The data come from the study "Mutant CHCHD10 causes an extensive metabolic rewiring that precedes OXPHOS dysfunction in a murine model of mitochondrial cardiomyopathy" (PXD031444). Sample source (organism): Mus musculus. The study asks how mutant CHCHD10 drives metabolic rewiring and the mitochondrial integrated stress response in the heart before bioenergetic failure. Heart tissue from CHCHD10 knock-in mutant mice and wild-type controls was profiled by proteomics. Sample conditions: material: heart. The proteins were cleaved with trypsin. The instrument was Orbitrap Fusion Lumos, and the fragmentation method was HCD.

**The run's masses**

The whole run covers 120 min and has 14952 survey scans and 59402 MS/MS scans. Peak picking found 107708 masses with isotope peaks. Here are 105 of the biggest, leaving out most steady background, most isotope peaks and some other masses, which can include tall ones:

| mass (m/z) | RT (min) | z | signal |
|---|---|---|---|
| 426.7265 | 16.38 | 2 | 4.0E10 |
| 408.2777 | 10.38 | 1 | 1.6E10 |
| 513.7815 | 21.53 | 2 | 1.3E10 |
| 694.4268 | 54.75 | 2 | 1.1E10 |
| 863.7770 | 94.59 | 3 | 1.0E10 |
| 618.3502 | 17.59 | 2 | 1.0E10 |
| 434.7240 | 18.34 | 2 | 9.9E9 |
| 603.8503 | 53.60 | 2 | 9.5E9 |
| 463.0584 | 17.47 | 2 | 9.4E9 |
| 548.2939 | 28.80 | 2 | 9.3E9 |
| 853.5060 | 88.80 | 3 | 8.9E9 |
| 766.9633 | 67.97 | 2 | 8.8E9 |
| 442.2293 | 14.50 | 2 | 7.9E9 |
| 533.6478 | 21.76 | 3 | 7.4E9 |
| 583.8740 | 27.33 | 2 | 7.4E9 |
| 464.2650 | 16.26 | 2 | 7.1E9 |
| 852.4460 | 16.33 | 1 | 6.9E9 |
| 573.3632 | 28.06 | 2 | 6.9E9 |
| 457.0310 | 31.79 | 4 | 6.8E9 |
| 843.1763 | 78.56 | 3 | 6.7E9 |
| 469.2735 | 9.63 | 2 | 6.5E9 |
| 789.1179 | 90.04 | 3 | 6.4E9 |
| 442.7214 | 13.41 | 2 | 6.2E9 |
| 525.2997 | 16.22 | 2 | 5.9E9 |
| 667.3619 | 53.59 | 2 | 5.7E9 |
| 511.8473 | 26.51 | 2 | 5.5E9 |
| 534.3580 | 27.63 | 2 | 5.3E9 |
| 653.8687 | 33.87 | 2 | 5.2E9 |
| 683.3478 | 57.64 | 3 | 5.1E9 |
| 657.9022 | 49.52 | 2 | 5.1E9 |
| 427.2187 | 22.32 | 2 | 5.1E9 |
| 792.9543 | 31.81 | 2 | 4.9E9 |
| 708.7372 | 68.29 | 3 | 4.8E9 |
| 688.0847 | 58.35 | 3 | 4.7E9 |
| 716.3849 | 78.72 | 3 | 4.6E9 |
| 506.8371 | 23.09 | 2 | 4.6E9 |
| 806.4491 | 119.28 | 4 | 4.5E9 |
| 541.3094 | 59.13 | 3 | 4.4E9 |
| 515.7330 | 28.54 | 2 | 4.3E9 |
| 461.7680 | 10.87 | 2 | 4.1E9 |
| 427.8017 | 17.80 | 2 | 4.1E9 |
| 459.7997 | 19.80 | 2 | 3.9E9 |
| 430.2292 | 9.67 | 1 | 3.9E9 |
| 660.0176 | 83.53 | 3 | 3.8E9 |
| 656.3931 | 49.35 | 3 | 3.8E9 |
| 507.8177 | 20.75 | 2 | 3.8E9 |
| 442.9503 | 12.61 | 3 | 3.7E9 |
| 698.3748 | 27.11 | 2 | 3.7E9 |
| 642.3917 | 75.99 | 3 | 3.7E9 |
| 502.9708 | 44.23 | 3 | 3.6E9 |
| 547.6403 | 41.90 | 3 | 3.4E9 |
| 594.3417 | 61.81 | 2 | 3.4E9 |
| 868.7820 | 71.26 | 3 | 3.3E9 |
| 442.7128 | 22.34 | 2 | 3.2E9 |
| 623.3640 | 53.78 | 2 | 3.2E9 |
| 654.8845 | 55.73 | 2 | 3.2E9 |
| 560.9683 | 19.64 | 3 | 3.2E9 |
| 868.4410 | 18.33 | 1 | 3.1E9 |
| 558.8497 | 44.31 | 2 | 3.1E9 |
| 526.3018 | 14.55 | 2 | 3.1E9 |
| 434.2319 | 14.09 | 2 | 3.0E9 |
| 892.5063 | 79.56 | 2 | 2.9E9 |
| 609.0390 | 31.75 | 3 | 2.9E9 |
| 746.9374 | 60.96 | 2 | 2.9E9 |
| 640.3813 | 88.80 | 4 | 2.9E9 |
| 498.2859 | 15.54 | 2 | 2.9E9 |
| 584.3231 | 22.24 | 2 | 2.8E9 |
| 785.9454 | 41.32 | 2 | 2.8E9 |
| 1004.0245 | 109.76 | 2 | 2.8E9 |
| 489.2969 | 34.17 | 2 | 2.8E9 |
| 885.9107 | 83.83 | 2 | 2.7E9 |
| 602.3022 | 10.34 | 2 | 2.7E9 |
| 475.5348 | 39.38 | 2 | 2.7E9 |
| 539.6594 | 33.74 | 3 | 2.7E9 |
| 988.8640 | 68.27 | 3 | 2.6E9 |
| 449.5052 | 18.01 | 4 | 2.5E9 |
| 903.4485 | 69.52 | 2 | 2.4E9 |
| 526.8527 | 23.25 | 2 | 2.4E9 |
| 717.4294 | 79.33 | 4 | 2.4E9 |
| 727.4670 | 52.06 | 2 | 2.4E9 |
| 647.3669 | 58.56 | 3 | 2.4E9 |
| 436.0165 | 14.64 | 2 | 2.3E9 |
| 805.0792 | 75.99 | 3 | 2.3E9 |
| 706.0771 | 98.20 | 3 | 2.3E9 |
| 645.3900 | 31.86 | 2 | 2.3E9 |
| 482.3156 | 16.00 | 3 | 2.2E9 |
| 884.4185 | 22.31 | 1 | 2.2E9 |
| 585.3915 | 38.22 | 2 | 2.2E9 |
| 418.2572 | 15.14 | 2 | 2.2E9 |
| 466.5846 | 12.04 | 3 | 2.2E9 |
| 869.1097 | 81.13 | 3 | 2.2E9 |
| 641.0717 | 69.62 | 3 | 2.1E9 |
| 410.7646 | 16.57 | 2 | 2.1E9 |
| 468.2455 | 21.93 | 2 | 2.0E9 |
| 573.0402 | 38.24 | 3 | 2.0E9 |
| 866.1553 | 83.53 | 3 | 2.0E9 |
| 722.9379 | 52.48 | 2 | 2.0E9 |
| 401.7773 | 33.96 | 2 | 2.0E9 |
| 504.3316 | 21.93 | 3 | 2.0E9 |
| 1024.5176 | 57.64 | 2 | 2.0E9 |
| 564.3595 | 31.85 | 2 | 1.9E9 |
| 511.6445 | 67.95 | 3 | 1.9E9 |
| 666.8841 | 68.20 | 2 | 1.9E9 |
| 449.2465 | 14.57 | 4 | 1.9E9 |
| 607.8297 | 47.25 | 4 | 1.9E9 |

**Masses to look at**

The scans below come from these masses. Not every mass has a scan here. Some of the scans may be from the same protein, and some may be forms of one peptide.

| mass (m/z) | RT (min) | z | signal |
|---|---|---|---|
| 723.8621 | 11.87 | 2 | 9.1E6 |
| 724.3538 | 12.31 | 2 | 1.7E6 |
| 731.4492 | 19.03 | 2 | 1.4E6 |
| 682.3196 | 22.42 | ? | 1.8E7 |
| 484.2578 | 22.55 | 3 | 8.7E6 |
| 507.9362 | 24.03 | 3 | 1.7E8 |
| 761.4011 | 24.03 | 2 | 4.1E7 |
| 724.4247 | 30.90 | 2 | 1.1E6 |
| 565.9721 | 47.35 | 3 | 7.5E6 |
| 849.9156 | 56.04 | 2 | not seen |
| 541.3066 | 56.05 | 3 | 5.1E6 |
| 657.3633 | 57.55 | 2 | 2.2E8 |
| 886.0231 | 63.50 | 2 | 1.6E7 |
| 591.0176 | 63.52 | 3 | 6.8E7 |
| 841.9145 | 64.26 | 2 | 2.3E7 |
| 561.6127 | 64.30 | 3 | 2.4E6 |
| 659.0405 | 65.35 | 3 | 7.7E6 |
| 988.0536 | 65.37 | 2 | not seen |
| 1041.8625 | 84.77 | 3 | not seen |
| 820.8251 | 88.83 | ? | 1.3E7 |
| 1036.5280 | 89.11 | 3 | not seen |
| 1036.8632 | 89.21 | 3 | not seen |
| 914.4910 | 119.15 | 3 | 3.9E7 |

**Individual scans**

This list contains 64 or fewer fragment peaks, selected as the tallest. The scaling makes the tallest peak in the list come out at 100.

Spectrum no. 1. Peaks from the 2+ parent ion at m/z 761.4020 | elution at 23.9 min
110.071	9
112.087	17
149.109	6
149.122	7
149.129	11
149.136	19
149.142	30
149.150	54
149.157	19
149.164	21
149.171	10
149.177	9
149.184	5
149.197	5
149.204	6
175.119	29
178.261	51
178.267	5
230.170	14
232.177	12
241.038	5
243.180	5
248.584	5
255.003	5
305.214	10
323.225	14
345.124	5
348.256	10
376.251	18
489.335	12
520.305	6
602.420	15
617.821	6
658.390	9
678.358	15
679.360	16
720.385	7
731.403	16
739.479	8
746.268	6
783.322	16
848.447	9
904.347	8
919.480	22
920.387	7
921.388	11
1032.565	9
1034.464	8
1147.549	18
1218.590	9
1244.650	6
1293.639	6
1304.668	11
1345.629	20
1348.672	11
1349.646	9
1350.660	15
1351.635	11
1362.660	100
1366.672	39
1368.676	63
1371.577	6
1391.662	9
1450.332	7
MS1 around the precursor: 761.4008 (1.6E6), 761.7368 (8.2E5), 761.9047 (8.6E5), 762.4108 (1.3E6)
Best hit: [+304.2071]-ALLHGNC[+57.0215]YNR
Estimated probability: 0.90
Could also be: none found
Protein: Carnitine O-palmitoyltransferase 1, muscle isoform (Cpt1b, Q924X2)
Fragment matches:
110.071: imm. H
112.087: imm. R-NH3
175.119: y1
305.214: whole tag
348.256: a1
376.251: b1
489.335: b2
602.420: b3
739.479: b4
783.322: y6
920.387: y7

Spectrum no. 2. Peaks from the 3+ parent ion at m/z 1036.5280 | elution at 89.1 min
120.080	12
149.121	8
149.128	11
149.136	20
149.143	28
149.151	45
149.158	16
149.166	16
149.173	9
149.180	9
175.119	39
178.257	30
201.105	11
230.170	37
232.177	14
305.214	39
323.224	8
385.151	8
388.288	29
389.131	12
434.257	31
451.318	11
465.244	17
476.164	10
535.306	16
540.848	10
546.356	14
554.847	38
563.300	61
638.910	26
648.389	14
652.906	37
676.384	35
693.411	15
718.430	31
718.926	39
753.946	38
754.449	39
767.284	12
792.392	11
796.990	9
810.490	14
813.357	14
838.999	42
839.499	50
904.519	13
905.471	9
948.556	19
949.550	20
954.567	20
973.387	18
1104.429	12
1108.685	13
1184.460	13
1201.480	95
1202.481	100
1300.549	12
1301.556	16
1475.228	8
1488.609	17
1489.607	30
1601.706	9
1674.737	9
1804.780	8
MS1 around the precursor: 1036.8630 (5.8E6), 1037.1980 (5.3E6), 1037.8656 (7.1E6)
Best hit: [+304.2071]-EEIK[+304.2071]PVMALGMVPMC[+57.0215]SYQMER
Estimated probability: 0.99
Could also be: none found
Protein: Carnitine O-palmitoyltransferase 1, muscle isoform (Cpt1b, Q924X2)
Fragment matches:
175.119: y1
305.214: whole tag
389.131: PMC[+57.0215] internal
434.257: b1
476.164: PMC[+57.0215]S internal
535.306: a2
554.847: b4 2+
563.300: b2
648.389: a3
652.906: b6 2+
676.384: b3
718.430: b7 2+
718.926: b7 2+ 13C
753.946: b8 2+
754.449: b8 2+ 13C
767.284: PMC[+57.0215]SYQ internal
810.490: b9 2+
813.357: y6
838.999: b10 2+
839.499: b10 2+ 13C
904.519: b11 2+
973.387: y7
1104.429: y8
1108.685: b4
1184.460: y9-NH3
1201.480: y9
1202.481: y9 13C
1300.549: y10
1301.556: y10 13C
1488.609: y12
1489.607: y12 13C
1601.706: y13

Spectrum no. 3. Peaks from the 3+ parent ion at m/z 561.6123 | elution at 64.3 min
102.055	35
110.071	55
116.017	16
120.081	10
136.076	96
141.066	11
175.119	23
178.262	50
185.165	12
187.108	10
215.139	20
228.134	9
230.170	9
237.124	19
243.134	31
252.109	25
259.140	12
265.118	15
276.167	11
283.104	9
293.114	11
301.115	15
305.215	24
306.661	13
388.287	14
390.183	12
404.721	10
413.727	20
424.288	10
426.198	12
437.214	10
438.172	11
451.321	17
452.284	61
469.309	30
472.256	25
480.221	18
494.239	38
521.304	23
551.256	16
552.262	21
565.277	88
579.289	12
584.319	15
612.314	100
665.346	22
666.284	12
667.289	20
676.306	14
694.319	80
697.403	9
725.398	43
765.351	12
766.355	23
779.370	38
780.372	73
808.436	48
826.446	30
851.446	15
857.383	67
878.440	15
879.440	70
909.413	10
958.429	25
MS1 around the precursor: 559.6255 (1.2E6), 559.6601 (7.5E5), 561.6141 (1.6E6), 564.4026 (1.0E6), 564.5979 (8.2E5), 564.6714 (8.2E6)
Best hit: [+304.2071]-FC[+57.0215]LTYEASMTR
Estimated probability: 0.99
Could also be: none found
Protein: Carnitine O-palmitoyltransferase 1, muscle isoform (Cpt1b, Q924X2) (or a close relative)
Fragment matches:
102.055: imm. E
120.081: imm. F
136.076: imm. Y
175.119: y1
215.139: LT internal
237.124: TY-CO internal
259.140: y2-NH3
265.118: TY internal
276.167: y2
293.114: YE internal
305.215: whole tag
390.183: y3-NH3
424.288: a1
452.284: b1
494.239: y4
565.277: y5
584.319: a2
612.314: b2
676.306: y6-H2O
694.319: y6
697.403: a3
725.398: b3
808.436: b4-H2O
826.446: b4
857.383: y7
958.429: y8

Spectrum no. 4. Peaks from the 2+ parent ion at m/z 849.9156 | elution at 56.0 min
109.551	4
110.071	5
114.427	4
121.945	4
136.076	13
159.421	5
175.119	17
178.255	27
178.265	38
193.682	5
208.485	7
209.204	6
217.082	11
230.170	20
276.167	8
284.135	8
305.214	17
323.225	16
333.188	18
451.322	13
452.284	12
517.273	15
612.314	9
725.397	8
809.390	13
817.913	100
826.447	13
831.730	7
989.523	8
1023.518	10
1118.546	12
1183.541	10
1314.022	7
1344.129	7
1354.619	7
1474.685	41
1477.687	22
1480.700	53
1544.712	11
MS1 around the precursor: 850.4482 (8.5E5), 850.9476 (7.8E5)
Against scan 3, this peptide measures about 16.00 Da heavier. Shared peaks include scan 3's b1, b2, b3, b4, y1 and y2.
Best hit: [+304.2071]-FC[+57.0215]LTYEASM[+15.9949]TR
Estimated probability: 0.99
Could also be: none found
Protein: Carnitine O-palmitoyltransferase 1, muscle isoform (Cpt1b, Q924X2) (or a close relative)
Fragment matches:
136.076: imm. Y
175.119: y1
276.167: y2
305.214: whole tag
452.284: b1
517.273: y5-CH4SO
612.314: b2
725.397: b3
817.913: prec-CH4SO 2+
826.447: b4
1023.518: y9-CH4SO
1118.546: b6
1183.541: y10-CH4SO

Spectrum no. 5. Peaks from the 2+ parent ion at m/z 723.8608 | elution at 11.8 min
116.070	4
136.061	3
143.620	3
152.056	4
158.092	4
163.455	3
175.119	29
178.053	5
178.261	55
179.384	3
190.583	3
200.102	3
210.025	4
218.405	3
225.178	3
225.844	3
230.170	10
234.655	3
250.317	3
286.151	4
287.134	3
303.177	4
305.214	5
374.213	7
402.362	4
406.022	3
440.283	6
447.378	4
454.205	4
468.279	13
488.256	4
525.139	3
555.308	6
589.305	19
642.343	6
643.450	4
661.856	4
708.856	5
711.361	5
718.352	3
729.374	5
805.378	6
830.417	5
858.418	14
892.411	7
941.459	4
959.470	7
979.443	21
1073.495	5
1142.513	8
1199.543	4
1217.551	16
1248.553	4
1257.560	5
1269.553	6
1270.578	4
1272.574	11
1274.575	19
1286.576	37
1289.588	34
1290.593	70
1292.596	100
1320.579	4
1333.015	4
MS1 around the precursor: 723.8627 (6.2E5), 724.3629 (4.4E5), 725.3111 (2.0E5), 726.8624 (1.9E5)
Best hit: [+304.2071]-YSSSETNAQR
Estimated probability: 0.99
Could also be: none found
Protein: Carnitine O-palmitoyltransferase 1, muscle isoform (Cpt1b, Q924X2)
Fragment matches:
158.092: y1-NH3
175.119: y1
286.151: y2-NH3
287.134: TNA internal
303.177: y2
305.214: whole tag
374.213: y3
440.283: a1
468.279: b1
488.256: y4
555.308: b2
589.305: y5
642.343: b3
711.361: b4-H2O
718.352: y6
729.374: b4
805.378: y7
830.417: a5
858.418: b5
892.411: y8
941.459: b6-H2O
959.470: b6
979.443: y9
1073.495: b7

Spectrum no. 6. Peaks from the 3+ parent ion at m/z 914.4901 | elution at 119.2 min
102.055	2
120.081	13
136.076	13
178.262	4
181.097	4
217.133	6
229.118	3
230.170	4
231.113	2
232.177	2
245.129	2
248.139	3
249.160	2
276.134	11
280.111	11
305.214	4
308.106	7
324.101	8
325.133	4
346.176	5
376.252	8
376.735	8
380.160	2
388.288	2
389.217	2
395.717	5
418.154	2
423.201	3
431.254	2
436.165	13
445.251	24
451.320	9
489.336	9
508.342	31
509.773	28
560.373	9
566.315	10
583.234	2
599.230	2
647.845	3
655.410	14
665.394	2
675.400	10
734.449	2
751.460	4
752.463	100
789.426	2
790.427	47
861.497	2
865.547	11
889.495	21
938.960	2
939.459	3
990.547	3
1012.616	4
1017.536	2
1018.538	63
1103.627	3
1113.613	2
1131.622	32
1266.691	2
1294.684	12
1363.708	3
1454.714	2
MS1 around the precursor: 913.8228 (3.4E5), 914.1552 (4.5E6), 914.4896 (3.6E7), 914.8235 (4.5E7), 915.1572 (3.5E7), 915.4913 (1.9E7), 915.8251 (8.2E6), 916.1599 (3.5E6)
Best hit: [+304.2071]-ALADDVELYC[+57.0215]FQFLPFGK[+304.2071]
Estimated probability: 0.99
Could also be: none found
Protein: Carnitine O-palmitoyltransferase 1, muscle isoform (Cpt1b, Q924X2)
Fragment matches:
102.055: imm. E
120.081: imm. F
136.076: imm. Y
217.133: PF-CO internal
229.118: VE internal
245.129: PF internal
248.139: FQ-CO internal
276.134: FQ internal
280.111: C[+57.0215]F-CO internal
305.214: whole tag
308.106: C[+57.0215]F internal
324.101: YC[+57.0215] internal
376.252: b1
376.735: y4 2+
389.217: QFL internal
423.201: FQF internal
436.165: C[+57.0215]FQ internal
451.320: y1
489.336: b2
508.342: y2
560.373: b3
583.234: C[+57.0215]FQF internal
599.230: YC[+57.0215]FQ internal
655.410: y3
675.400: b4
734.449: y4-H2O
752.463: y4
790.427: b5
861.497: a6
865.547: y5
889.495: b6
990.547: a7
1012.616: y6
1018.538: b7
1103.627: a8
1113.613: b8-H2O
1131.622: b8
1266.691: a9
1294.684: b9
1454.714: b10

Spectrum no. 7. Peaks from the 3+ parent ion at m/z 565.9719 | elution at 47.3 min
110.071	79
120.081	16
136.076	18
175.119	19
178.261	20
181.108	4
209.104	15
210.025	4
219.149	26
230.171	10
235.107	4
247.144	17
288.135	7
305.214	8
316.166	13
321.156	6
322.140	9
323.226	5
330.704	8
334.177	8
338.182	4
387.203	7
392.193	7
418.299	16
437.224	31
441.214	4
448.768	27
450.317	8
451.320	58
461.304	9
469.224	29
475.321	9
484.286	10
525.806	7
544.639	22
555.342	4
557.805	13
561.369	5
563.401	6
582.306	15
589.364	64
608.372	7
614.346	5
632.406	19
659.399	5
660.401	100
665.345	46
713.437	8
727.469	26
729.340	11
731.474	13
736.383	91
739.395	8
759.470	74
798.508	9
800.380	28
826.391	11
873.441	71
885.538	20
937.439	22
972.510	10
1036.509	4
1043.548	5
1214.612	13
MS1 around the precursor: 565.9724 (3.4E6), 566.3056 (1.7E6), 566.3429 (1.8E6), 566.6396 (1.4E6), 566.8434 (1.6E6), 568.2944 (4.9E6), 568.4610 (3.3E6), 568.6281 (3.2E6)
Best hit: [+304.2071]-LGNAVHAM[+15.9949]IMYR
Estimated probability: 0.99
Could also be: none found
Protein: Carnitine O-palmitoyltransferase 1, muscle isoform (Cpt1b, Q924X2)
Fragment matches:
110.071: imm. H
136.076: imm. Y
175.119: y1
181.108: HA-CO internal
209.104: HA internal
305.214: whole tag
321.156: y2-NH3
338.182: y2
418.299: b1
448.768: b6 2+
469.224: y3
475.321: b2
484.286: b7 2+
544.639: prec-CH4SO 3+
557.805: b8 2+
561.369: a3
582.306: y4
589.364: b3
614.346: b9 2+
632.406: a4
660.401: b4
665.345: y5-CH4SO
729.340: y5
731.474: a5
736.383: y6-CH4SO
759.470: b5
800.380: y6
873.441: y7-CH4SO
937.439: y7
972.510: y8-CH4SO
1036.509: y8
1043.548: y9-CH4SO
1214.612: y11-CH4SO

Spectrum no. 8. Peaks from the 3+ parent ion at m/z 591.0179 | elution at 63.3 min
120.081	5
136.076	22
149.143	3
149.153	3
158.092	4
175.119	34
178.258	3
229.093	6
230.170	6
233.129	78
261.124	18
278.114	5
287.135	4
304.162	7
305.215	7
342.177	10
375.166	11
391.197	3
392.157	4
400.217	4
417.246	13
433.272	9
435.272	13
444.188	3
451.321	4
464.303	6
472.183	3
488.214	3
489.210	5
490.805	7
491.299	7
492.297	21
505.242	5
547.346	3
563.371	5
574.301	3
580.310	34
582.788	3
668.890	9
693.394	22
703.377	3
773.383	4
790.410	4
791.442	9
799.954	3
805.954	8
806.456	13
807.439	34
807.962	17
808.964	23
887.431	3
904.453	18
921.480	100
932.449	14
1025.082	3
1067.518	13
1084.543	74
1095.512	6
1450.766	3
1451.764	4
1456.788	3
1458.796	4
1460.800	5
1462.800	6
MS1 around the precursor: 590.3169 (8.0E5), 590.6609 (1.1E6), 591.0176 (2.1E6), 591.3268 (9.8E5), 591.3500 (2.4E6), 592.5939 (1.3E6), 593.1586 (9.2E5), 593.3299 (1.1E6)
Best hit: [+304.2071]-K[+304.2071]QDLQDLFR
Estimated probability: 0.90
Could also be: none found
Protein: Carnitine O-palmitoyltransferase 1, muscle isoform (Cpt1b, Q924X2)
Fragment matches:
120.081: imm. F
158.092: y1-NH3
175.119: y1
305.215: whole tag
435.272: y3
490.805: b3 2+
547.346: b4 2+
668.890: b6 2+
791.442: y6

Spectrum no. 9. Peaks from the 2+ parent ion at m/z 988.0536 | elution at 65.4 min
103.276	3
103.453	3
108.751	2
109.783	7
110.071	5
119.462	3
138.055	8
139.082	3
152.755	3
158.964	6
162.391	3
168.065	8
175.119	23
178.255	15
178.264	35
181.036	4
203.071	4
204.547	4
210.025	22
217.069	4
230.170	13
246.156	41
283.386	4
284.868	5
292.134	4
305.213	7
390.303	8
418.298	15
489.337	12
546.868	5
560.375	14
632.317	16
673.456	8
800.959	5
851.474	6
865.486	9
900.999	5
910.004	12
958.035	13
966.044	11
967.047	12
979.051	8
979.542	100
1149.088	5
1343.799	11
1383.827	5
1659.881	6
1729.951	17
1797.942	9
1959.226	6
Best hit: [+304.2071]-LAALTAGGRVEWAEAR
Estimated probability: 0.99
Could also be: none found
Protein: Carnitine O-palmitoyltransferase 1, muscle isoform (Cpt1b, Q924X2)
Fragment matches:
175.119: y1
246.156: y2
305.213: whole tag
390.303: a1
418.298: b1
489.337: b2
560.375: b3
632.317: y5
673.456: b4
800.959: b13 2+
865.486: b14 2+
900.999: b15 2+
979.051: prec-H2O 2+
979.542: prec-NH3 2+
1343.799: b11
1729.951: b14

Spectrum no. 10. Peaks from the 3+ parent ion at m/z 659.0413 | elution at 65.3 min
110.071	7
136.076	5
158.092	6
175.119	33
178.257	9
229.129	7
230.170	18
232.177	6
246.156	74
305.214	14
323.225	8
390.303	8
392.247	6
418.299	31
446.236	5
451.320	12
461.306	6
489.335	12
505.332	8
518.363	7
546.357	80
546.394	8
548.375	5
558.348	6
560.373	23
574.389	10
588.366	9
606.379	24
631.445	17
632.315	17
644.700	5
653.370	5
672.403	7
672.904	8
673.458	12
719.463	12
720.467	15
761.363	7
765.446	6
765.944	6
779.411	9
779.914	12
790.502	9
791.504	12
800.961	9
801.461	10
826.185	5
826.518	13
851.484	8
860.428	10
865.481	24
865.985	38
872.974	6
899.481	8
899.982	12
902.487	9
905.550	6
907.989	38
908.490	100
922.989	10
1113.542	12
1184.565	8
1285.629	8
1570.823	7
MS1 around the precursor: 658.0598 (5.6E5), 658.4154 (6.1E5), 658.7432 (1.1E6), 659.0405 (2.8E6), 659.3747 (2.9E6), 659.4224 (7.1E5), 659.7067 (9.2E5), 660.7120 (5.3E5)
Same neutral mass as scan 9, at another charge and at about the same time. The peaks in common include scan 9's b2, b3, b4, b13 2+, b14 2+, y1, y2 and y5.
Best hit: [+304.2071]-LAALTAGGRVEWAEAR
Estimated probability: 0.99
Could also be: none found
Protein: Carnitine O-palmitoyltransferase 1, muscle isoform (Cpt1b, Q924X2)
Fragment matches:
158.092: y1-NH3
175.119: y1
229.129: y2-NH3
246.156: y2
305.214: whole tag
390.303: a1
418.299: b1
446.236: y4
489.335: b2
558.348: b9 2+
560.373: b3
632.315: y5
653.370: prec-NH3 3+
672.403: b11 2+
672.904: b11 2+ 13C
673.458: b4
761.363: y6
765.446: b12 2+
765.944: b12 2+ 13C
779.411: y15 2+
779.914: y15 2+ 13C
800.961: b13 2+
801.461: b13 2+ 13C
860.428: y7
865.481: b14 2+
865.985: b14 2+ 13C
1113.542: y10-NH3
1285.629: y12-NH3

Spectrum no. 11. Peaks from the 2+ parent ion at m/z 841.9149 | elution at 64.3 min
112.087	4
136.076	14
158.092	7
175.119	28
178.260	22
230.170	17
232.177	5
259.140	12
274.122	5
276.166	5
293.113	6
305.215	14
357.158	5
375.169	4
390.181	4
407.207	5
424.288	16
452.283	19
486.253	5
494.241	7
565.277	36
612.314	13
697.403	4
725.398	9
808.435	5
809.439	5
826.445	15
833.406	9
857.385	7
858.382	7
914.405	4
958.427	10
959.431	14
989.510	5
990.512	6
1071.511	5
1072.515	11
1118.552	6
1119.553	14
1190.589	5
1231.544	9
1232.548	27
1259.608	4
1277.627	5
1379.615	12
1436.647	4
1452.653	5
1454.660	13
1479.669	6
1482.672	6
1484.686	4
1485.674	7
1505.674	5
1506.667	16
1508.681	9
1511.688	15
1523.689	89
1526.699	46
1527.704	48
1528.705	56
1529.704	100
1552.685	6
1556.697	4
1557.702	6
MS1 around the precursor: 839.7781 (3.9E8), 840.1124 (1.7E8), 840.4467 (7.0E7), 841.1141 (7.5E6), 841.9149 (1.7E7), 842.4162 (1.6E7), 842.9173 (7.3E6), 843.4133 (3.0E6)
Same neutral mass as scan 3, in a different charge state and at about the same time. Recurring here: scan 3's b3, b4, y1, y2, y4, y5, y7 and y8.
Best hit: [+304.2071]-FC[+57.0215]LTYEASMTR
Estimated probability: 0.99
Could also be: none found
Protein: Carnitine O-palmitoyltransferase 1, muscle isoform (Cpt1b, Q924X2) (or a close relative)
Fragment matches:
112.087: imm. R-NH3
136.076: imm. Y
158.092: y1-NH3
175.119: y1
259.140: y2-NH3
276.166: y2
305.215: whole tag
357.158: C[+57.0215]LT-H2O internal
375.169: C[+57.0215]LT internal
390.181: y3-NH3
407.207: y3
424.288: a1
452.283: b1
494.241: y4
565.277: y5
612.314: b2
697.403: a3
725.398: b3
808.435: b4-H2O
809.439: b4-H2O 13C
826.445: b4
833.406: prec-NH3 2+
857.385: y7
858.382: y7 13C
958.427: y8
989.510: b5
990.512: b5 13C
1071.511: y9
1118.552: b6
1231.544: y10

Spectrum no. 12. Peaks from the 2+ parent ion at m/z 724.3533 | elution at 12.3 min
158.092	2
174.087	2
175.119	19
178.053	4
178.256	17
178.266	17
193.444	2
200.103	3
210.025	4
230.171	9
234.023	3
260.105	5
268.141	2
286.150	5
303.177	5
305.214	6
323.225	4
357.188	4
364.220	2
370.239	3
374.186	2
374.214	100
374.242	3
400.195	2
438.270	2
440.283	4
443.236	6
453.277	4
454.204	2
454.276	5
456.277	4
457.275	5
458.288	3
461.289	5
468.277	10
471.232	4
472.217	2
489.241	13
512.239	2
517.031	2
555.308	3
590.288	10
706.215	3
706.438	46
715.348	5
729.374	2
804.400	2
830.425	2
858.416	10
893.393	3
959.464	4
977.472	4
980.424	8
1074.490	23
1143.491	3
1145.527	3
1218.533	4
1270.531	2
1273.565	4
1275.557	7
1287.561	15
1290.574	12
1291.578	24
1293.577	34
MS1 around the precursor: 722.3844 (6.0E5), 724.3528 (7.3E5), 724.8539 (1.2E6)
Against scan 5, this peptide measures about 0.98 Da heavier. The peaks in common include scan 5's b1, b2, b4, b5, b6, y1, y2 and y3. Shifted by that mass: that scan's b7 to 1074.490, y4 to 489.241, y5 to 590.288, y8 to 893.393, y9 to 980.424.
Best hit: [+304.2071]-YSSSETN[+0.9840]AQR
Estimated probability: 0.99
Could also be: none found
Protein: Carnitine O-palmitoyltransferase 1, muscle isoform (Cpt1b, Q924X2)
Fragment matches:
158.092: y1-NH3
175.119: y1
200.103: AQ internal
286.150: y2-NH3
303.177: y2
305.214: whole tag
357.188: y3-NH3
374.214: y3
440.283: a1
468.277: b1
471.232: y4-H2O
472.217: y4-NH3
489.241: y4
555.308: b2
590.288: y5
715.348: prec-H2O 2+
729.374: b4
830.425: a5
858.416: b5
893.393: y8
959.464: b6
980.424: y9
1074.490: b7
1145.527: b8

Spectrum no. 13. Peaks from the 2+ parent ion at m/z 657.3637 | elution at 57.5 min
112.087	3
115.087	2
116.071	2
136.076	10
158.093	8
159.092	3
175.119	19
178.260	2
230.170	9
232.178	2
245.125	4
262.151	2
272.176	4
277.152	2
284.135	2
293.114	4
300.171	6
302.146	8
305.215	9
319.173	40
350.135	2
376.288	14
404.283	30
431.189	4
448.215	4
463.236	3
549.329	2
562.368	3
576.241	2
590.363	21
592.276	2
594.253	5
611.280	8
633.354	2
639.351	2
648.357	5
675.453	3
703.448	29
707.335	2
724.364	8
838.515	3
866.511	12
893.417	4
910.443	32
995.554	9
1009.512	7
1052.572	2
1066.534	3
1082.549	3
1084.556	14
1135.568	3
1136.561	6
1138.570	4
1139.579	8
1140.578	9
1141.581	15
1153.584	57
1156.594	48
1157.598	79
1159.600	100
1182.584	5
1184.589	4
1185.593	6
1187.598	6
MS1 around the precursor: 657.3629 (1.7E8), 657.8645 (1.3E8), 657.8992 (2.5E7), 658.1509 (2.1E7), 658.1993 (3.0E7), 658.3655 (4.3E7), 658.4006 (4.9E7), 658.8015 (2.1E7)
Best hit: [+304.2071]-VWLYEGSR
Estimated probability: 0.99
Could also be: none found
Protein: Carnitine O-palmitoyltransferase 1, muscle isoform (Cpt1b, Q924X2)
Fragment matches:
112.087: imm. R-NH3
136.076: imm. Y
158.093: y1-NH3
159.092: imm. W
175.119: y1
245.125: y2-NH3
262.151: y2
302.146: y3-NH3
305.215: whole tag
319.173: y3
350.135: YEG internal
376.288: a1
404.283: b1
431.189: y4-NH3
448.215: y4
463.236: WLY internal
562.368: a2
590.363: b2
592.276: WLYE internal
594.253: y5-NH3
611.280: y5
648.357: prec-H2O 2+
675.453: a3
703.448: b3
707.335: y6-NH3
724.364: y6
838.515: a4
866.511: b4
893.417: y7-NH3
910.443: y7
995.554: b5
1052.572: b6

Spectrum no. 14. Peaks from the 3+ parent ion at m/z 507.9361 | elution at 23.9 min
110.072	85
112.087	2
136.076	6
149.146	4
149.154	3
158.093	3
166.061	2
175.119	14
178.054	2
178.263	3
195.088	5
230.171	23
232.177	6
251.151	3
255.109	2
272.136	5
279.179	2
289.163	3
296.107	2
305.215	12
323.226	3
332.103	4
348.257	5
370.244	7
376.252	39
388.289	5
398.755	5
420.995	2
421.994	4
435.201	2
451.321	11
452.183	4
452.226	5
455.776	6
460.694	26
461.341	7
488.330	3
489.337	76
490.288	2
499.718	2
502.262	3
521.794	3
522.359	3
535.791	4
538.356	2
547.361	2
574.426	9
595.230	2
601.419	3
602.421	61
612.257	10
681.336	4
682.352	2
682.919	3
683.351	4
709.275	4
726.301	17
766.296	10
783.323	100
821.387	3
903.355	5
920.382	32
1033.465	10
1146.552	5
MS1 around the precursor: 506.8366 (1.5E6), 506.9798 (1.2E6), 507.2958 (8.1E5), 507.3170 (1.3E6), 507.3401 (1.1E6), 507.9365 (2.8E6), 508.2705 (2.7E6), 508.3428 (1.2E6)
Same neutral mass as scan 1, at another charge and at about the same time. Recurring here: scan 1's b1, b2, b3, y1, y6 and y7.
Best hit: [+304.2071]-ALLHGNC[+57.0215]YNR
Estimated probability: 0.99
Could also be: none found
Protein: Carnitine O-palmitoyltransferase 1, muscle isoform (Cpt1b, Q924X2)
Fragment matches:
110.072: imm. H
112.087: imm. R-NH3
136.076: imm. Y
158.093: y1-NH3
175.119: y1
195.088: HG internal
251.151: LH internal
272.136: y2-NH3
289.163: y2
305.215: whole tag
332.103: GNC[+57.0215] internal
348.257: a1
370.244: b4 2+
376.252: b1
398.755: b5 2+
435.201: y3-NH3
452.183: y7-NH3 2+
452.226: y3
455.776: b6 2+
460.694: y7 2+
461.341: a2
489.337: b2
502.262: prec-NH3 3+
535.791: b7 2+
574.426: a3
595.230: y4-NH3
602.421: b3
612.257: y4
709.275: y5-NH3
726.301: y5
766.296: y6-NH3
783.323: y6
903.355: y7-NH3
920.382: y7
1033.465: y8
1146.552: y9

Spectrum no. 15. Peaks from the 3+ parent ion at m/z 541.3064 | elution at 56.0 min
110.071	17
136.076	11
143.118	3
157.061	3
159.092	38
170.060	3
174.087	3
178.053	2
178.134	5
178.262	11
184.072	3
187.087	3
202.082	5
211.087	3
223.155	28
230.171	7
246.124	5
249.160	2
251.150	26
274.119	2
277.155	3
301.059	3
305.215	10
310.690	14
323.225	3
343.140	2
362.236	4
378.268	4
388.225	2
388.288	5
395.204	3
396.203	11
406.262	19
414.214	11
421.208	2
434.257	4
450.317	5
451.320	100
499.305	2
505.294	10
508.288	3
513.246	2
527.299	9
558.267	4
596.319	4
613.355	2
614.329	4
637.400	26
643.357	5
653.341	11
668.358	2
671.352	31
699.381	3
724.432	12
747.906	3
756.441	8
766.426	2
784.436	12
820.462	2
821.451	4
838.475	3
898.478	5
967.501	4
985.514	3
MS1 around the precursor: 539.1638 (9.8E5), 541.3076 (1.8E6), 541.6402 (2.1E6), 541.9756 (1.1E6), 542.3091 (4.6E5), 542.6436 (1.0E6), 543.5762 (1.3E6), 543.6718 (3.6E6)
Best hit: HIYLSGINSWK[+304.2071]
Estimated probability: 0.99
Could also be: none found
Protein: Carnitine O-palmitoyltransferase 1, muscle isoform (Cpt1b, Q924X2)
Fragment matches:
110.071: imm. H
136.076: imm. Y
159.092: imm. W
174.087: NS-CO internal
184.072: NS-H2O internal
202.082: NS internal
223.155: a2
246.124: SW-CO internal
249.160: IY-CO internal
251.150: b2
274.119: SW internal
277.155: IY internal
305.215: whole tag
310.690: y2-NH3 2+
396.203: b3-H2O
414.214: b3
421.208: YLSG internal
451.320: y1
499.305: a4
527.299: b4
596.319: b5-H2O
614.329: b5
637.400: y2
643.357: a6
653.341: b6-H2O
671.352: b6
724.432: y3
756.441: a7
766.426: b7-H2O
784.436: b7
820.462: y4-H2O
821.451: y4-NH3
838.475: y4
898.478: b8
967.501: b9-H2O
985.514: b9

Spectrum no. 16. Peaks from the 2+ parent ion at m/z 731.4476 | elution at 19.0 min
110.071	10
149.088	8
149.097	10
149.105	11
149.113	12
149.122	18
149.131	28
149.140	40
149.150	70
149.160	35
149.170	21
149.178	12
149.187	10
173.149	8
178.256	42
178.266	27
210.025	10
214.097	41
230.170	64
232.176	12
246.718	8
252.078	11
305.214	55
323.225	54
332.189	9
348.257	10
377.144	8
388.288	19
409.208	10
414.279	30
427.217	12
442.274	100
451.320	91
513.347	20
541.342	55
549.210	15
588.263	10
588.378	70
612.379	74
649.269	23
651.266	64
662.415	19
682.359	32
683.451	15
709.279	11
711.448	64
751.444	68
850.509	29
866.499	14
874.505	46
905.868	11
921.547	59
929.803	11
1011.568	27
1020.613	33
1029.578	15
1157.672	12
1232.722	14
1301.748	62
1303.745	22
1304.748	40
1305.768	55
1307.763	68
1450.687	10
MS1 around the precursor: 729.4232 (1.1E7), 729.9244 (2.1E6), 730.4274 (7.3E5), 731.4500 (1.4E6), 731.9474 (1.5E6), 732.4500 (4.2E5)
Best hit: [+304.2071]-HVAVYHK[+304.2071]
Estimated probability: 0.99
Could also be: none found
Protein: Carnitine O-palmitoyltransferase 1, muscle isoform (Cpt1b, Q924X2)
Fragment matches:
110.071: imm. H
305.214: whole tag
414.279: a1
442.274: b1
451.320: y1
513.347: a2
541.342: b2
588.378: y2
612.379: b3
683.451: a4
711.448: b4
751.444: y3
850.509: y4
874.505: b5
921.547: y5
1011.568: b6
1020.613: y6

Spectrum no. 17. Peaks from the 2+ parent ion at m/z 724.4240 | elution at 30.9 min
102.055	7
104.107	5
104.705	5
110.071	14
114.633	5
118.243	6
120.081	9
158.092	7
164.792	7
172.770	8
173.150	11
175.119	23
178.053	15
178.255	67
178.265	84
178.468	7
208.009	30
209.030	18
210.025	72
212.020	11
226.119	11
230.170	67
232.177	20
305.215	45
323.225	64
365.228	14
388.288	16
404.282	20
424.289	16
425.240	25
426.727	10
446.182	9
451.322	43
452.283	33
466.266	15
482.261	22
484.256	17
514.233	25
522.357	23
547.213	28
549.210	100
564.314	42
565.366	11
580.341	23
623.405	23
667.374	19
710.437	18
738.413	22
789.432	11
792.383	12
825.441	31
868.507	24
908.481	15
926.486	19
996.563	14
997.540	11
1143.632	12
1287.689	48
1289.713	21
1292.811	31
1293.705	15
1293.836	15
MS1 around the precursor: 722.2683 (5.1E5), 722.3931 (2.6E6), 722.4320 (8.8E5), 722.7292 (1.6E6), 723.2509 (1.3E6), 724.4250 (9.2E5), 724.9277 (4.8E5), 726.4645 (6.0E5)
Best hit: [+304.2071]-FQSASTAK[+304.2071]
Estimated probability: 0.99
Could also be: none found
Protein: Splicing regulator ARVCF (Arvcf, P98203)
Fragment matches:
120.081: imm. F
305.215: whole tag
424.289: a1
451.322: y1
452.283: b1
522.357: y2
580.341: b2
623.405: y3
667.374: b3
710.437: y4
738.413: b4
825.441: b5
868.507: y6
908.481: b6-H2O
926.486: b6
996.563: y7
997.540: b7

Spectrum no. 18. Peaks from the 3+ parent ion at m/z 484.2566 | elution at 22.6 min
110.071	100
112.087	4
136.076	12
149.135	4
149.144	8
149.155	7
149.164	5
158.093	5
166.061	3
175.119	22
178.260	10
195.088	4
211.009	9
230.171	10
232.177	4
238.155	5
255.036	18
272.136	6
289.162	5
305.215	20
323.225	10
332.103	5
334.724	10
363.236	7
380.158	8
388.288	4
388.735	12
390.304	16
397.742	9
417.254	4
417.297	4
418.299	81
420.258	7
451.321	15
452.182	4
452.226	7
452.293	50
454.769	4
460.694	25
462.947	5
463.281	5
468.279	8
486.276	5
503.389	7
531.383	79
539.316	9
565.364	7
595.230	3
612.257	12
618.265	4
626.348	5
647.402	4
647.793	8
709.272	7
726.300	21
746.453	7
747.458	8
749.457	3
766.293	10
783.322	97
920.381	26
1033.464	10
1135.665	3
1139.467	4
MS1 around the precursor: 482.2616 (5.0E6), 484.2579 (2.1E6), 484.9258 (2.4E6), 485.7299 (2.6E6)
Compared with scan 14, this peptide measures about 71.04 Da lighter. The peaks in common include scan 14's y2, y3, y4, y5, y6, y7, y7 2+ and y8. Shifted by that mass, divided by the ion's charge: that scan's b2 to 418.299 (b1 here), b3 to 531.383 (b2 here), b4 2+ to 334.724 (b3 2+ here), b5 2+ to 363.236 (b4 2+ here), b6 2+ to 420.258 (b5 2+ here).
Best hit: [+304.2071]-LLHGNC[+57.0215]YNR
Estimated probability: 0.99
Could also be: none found
Protein: Carnitine O-palmitoyltransferase 1, muscle isoform (Cpt1b, Q924X2)
Fragment matches:
110.071: imm. H
112.087: imm. R-NH3
136.076: imm. Y
158.093: y1-NH3
175.119: y1
195.088: HG internal
272.136: y2-NH3
289.162: y2
305.215: whole tag
332.103: GNC[+57.0215] internal
334.724: b3 2+
363.236: b4 2+
390.304: a1
418.299: b1
420.258: b5 2+
452.182: y7-NH3 2+
452.226: y3
460.694: y7 2+
503.389: a2
531.383: b2
595.230: y4-NH3
612.257: y4
709.272: y5-NH3
726.300: y5
766.293: y6-NH3
783.322: y6
920.381: y7
1033.464: y8

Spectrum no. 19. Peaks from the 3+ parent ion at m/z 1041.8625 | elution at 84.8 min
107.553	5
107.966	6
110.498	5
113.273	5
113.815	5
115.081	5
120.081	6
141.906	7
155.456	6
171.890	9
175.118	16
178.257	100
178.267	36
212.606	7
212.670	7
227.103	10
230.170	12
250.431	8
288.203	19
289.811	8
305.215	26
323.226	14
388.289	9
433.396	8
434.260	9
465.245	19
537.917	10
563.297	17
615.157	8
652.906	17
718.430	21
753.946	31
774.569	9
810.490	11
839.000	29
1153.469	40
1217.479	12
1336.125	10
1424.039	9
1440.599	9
Best hit: [+304.2071]-EEIK[+304.2071]PVMALGMVPM[+15.9949]C[+57.0215]SYQMER
Estimated probability: 0.50
Could also be: [+304.2071]-EEIK[+304.2071]PVMALGMVPMC[+57.0215]SYQM[+15.9949]ER, 0.40
Protein: Carnitine O-palmitoyltransferase 1, muscle isoform (Cpt1b, Q924X2)
Fragment matches, assuming the first:
175.118: y1
305.215: whole tag
434.260: b1
563.297: b2
652.906: b6 2+
718.430: b7 2+
753.946: b8 2+
810.490: b9 2+
839.000: b10 2+
1217.479: y9

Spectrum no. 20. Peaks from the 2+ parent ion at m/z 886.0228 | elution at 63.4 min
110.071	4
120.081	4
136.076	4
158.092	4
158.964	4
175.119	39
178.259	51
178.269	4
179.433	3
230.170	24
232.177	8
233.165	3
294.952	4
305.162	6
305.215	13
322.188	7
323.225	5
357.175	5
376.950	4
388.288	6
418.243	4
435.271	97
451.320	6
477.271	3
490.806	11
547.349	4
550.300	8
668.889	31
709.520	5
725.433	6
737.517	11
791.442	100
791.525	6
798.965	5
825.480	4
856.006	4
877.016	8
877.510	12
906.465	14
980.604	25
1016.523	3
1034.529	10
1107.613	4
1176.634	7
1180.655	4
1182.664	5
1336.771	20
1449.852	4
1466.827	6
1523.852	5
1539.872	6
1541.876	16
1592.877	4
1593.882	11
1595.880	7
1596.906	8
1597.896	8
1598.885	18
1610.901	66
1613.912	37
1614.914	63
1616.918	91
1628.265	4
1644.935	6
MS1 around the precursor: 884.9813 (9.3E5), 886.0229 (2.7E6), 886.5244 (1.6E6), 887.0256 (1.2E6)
The same neutral mass as scan 8, in a different charge state and at about the same time. Recurring here: that scan's b4 2+, b6 2+, y1, y3 and y6.
Best hit: [+304.2071]-K[+304.2071]QDLQDLFR
Estimated probability: 0.99
Could also be: none found
Protein: Carnitine O-palmitoyltransferase 1, muscle isoform (Cpt1b, Q924X2)
Fragment matches:
120.081: imm. F
158.092: y1-NH3
175.119: y1
305.162: y2-NH3
305.215: whole tag
322.188: y2
357.175: QDL internal
418.243: y3-NH3
435.271: y3
547.349: b4 2+
550.300: y4
668.889: b6 2+
709.520: a1
725.433: b7 2+
737.517: b1
791.442: y6
798.965: b8 2+
877.016: prec-H2O 2+
877.510: prec-NH3 2+
906.465: y7
980.604: b3
1016.523: y8-H2O
1034.529: y8
1336.771: b6
1449.852: b7
1596.906: b8
1597.896: b8 13C

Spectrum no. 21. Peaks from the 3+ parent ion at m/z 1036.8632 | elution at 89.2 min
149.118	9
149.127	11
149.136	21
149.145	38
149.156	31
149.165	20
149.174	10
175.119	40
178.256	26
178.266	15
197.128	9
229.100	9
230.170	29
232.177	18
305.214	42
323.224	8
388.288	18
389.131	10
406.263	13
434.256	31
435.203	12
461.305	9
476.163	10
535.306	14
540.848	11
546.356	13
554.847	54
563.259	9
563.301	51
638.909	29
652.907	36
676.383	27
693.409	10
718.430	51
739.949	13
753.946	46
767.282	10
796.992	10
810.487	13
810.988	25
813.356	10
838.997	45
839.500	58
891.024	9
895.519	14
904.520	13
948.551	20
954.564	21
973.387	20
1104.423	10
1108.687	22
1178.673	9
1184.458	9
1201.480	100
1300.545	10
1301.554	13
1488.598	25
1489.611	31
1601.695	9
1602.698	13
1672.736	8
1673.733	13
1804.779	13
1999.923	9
Best hit: [+304.2071]-EEIK[+304.2071]PVMALGMVPMC[+57.0215]SYQMER via the M+1 peak
Estimated probability: 0.99
Could also be: none found
Protein: Carnitine O-palmitoyltransferase 1, muscle isoform (Cpt1b, Q924X2)
Fragment matches:
175.119: y1
197.128: PV internal
229.100: PM internal
305.214: whole tag
389.131: PMC[+57.0215] internal
406.263: a1
434.256: b1
435.203: y3
476.163: PMC[+57.0215]S internal
535.306: a2
554.847: b4 2+
563.259: y4
563.301: b2
652.907: b6 2+
676.383: b3
718.430: b7 2+
753.946: b8 2+
767.282: PMC[+57.0215]SYQ internal
810.487: b9 2+
810.988: b9 2+ 13C
813.356: y6
838.997: b10 2+
839.500: b10 2+ 13C
895.519: b11-H2O 2+
904.520: b11 2+
973.387: y7
1104.423: y8
1108.687: b4
1184.458: y9-NH3
1201.480: y9
1300.545: y10
1301.554: y10 13C
1488.598: y12
1489.611: y12 13C
1601.695: y13
1602.698: y13 13C
1672.736: y14
1673.733: y14 13C

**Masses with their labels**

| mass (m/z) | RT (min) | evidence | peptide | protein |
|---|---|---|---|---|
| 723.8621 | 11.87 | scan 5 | [+304.2071]-YSSSETNAQR | Cpt1b |
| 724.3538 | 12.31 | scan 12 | [+304.2071]-YSSSETN[+0.9840]AQR | Cpt1b |
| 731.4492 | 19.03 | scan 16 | [+304.2071]-HVAVYHK[+304.2071] | Cpt1b |
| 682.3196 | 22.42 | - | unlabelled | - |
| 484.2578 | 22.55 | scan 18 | [+304.2071]-LLHGNC[+57.0215]YNR | Cpt1b |
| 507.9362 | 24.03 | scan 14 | [+304.2071]-ALLHGNC[+57.0215]YNR | Cpt1b |
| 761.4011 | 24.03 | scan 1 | [+304.2071]-ALLHGNC[+57.0215]YNR | Cpt1b |
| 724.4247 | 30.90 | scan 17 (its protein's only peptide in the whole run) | [+304.2071]-FQSASTAK[+304.2071] | Arvcf (rests on one peptide) |
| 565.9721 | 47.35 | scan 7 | [+304.2071]-LGNAVHAM[+15.9949]IMYR | Cpt1b |
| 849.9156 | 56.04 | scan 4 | [+304.2071]-FC[+57.0215]LTYEASM[+15.9949]TR | Cpt1b (or a close relative) |
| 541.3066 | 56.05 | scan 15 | HIYLSGINSWK[+304.2071] | Cpt1b |
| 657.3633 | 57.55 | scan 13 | [+304.2071]-VWLYEGSR | Cpt1b |
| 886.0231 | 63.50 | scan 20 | [+304.2071]-K[+304.2071]QDLQDLFR | Cpt1b |
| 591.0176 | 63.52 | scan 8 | [+304.2071]-K[+304.2071]QDLQDLFR | Cpt1b |
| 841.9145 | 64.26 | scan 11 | [+304.2071]-FC[+57.0215]LTYEASMTR | Cpt1b (or a close relative) |
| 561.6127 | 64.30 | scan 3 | [+304.2071]-FC[+57.0215]LTYEASMTR | Cpt1b (or a close relative) |
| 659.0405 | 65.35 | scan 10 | [+304.2071]-LAALTAGGRVEWAEAR | Cpt1b |
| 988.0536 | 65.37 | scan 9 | [+304.2071]-LAALTAGGRVEWAEAR | Cpt1b |
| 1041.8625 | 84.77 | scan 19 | [+304.2071]-EEIK[+304.2071]PVMALGMVPM[+15.9949]C[+57.0215]SYQMER (site uncertain) | Cpt1b |
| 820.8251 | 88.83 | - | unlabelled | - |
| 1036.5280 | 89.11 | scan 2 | [+304.2071]-EEIK[+304.2071]PVMALGMVPMC[+57.0215]SYQMER | Cpt1b |
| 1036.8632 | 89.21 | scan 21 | [+304.2071]-EEIK[+304.2071]PVMALGMVPMC[+57.0215]SYQMER via the M+1 peak | Cpt1b |
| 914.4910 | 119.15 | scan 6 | [+304.2071]-ALADDVELYC[+57.0215]FQFLPFGK[+304.2071] | Cpt1b |

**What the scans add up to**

- Scans 1, 2, 3, 4, 5, 6, 7, 8, 9, 10, 11, 12, 13, 14, 15, 16, 18, 19, 20 and 21: 12 peptides of Carnitine O-palmitoyltransferase 1, muscle isoform (Cpt1b, Q924X2). These scans cover residues 30-40, 274-285, 291-311, 334-340, 346-353, 381-396, 442-451, 539-556, 585-595, 626-634 and 740-749 of its 772 residues. 1 of the peptides could also come from a close relative.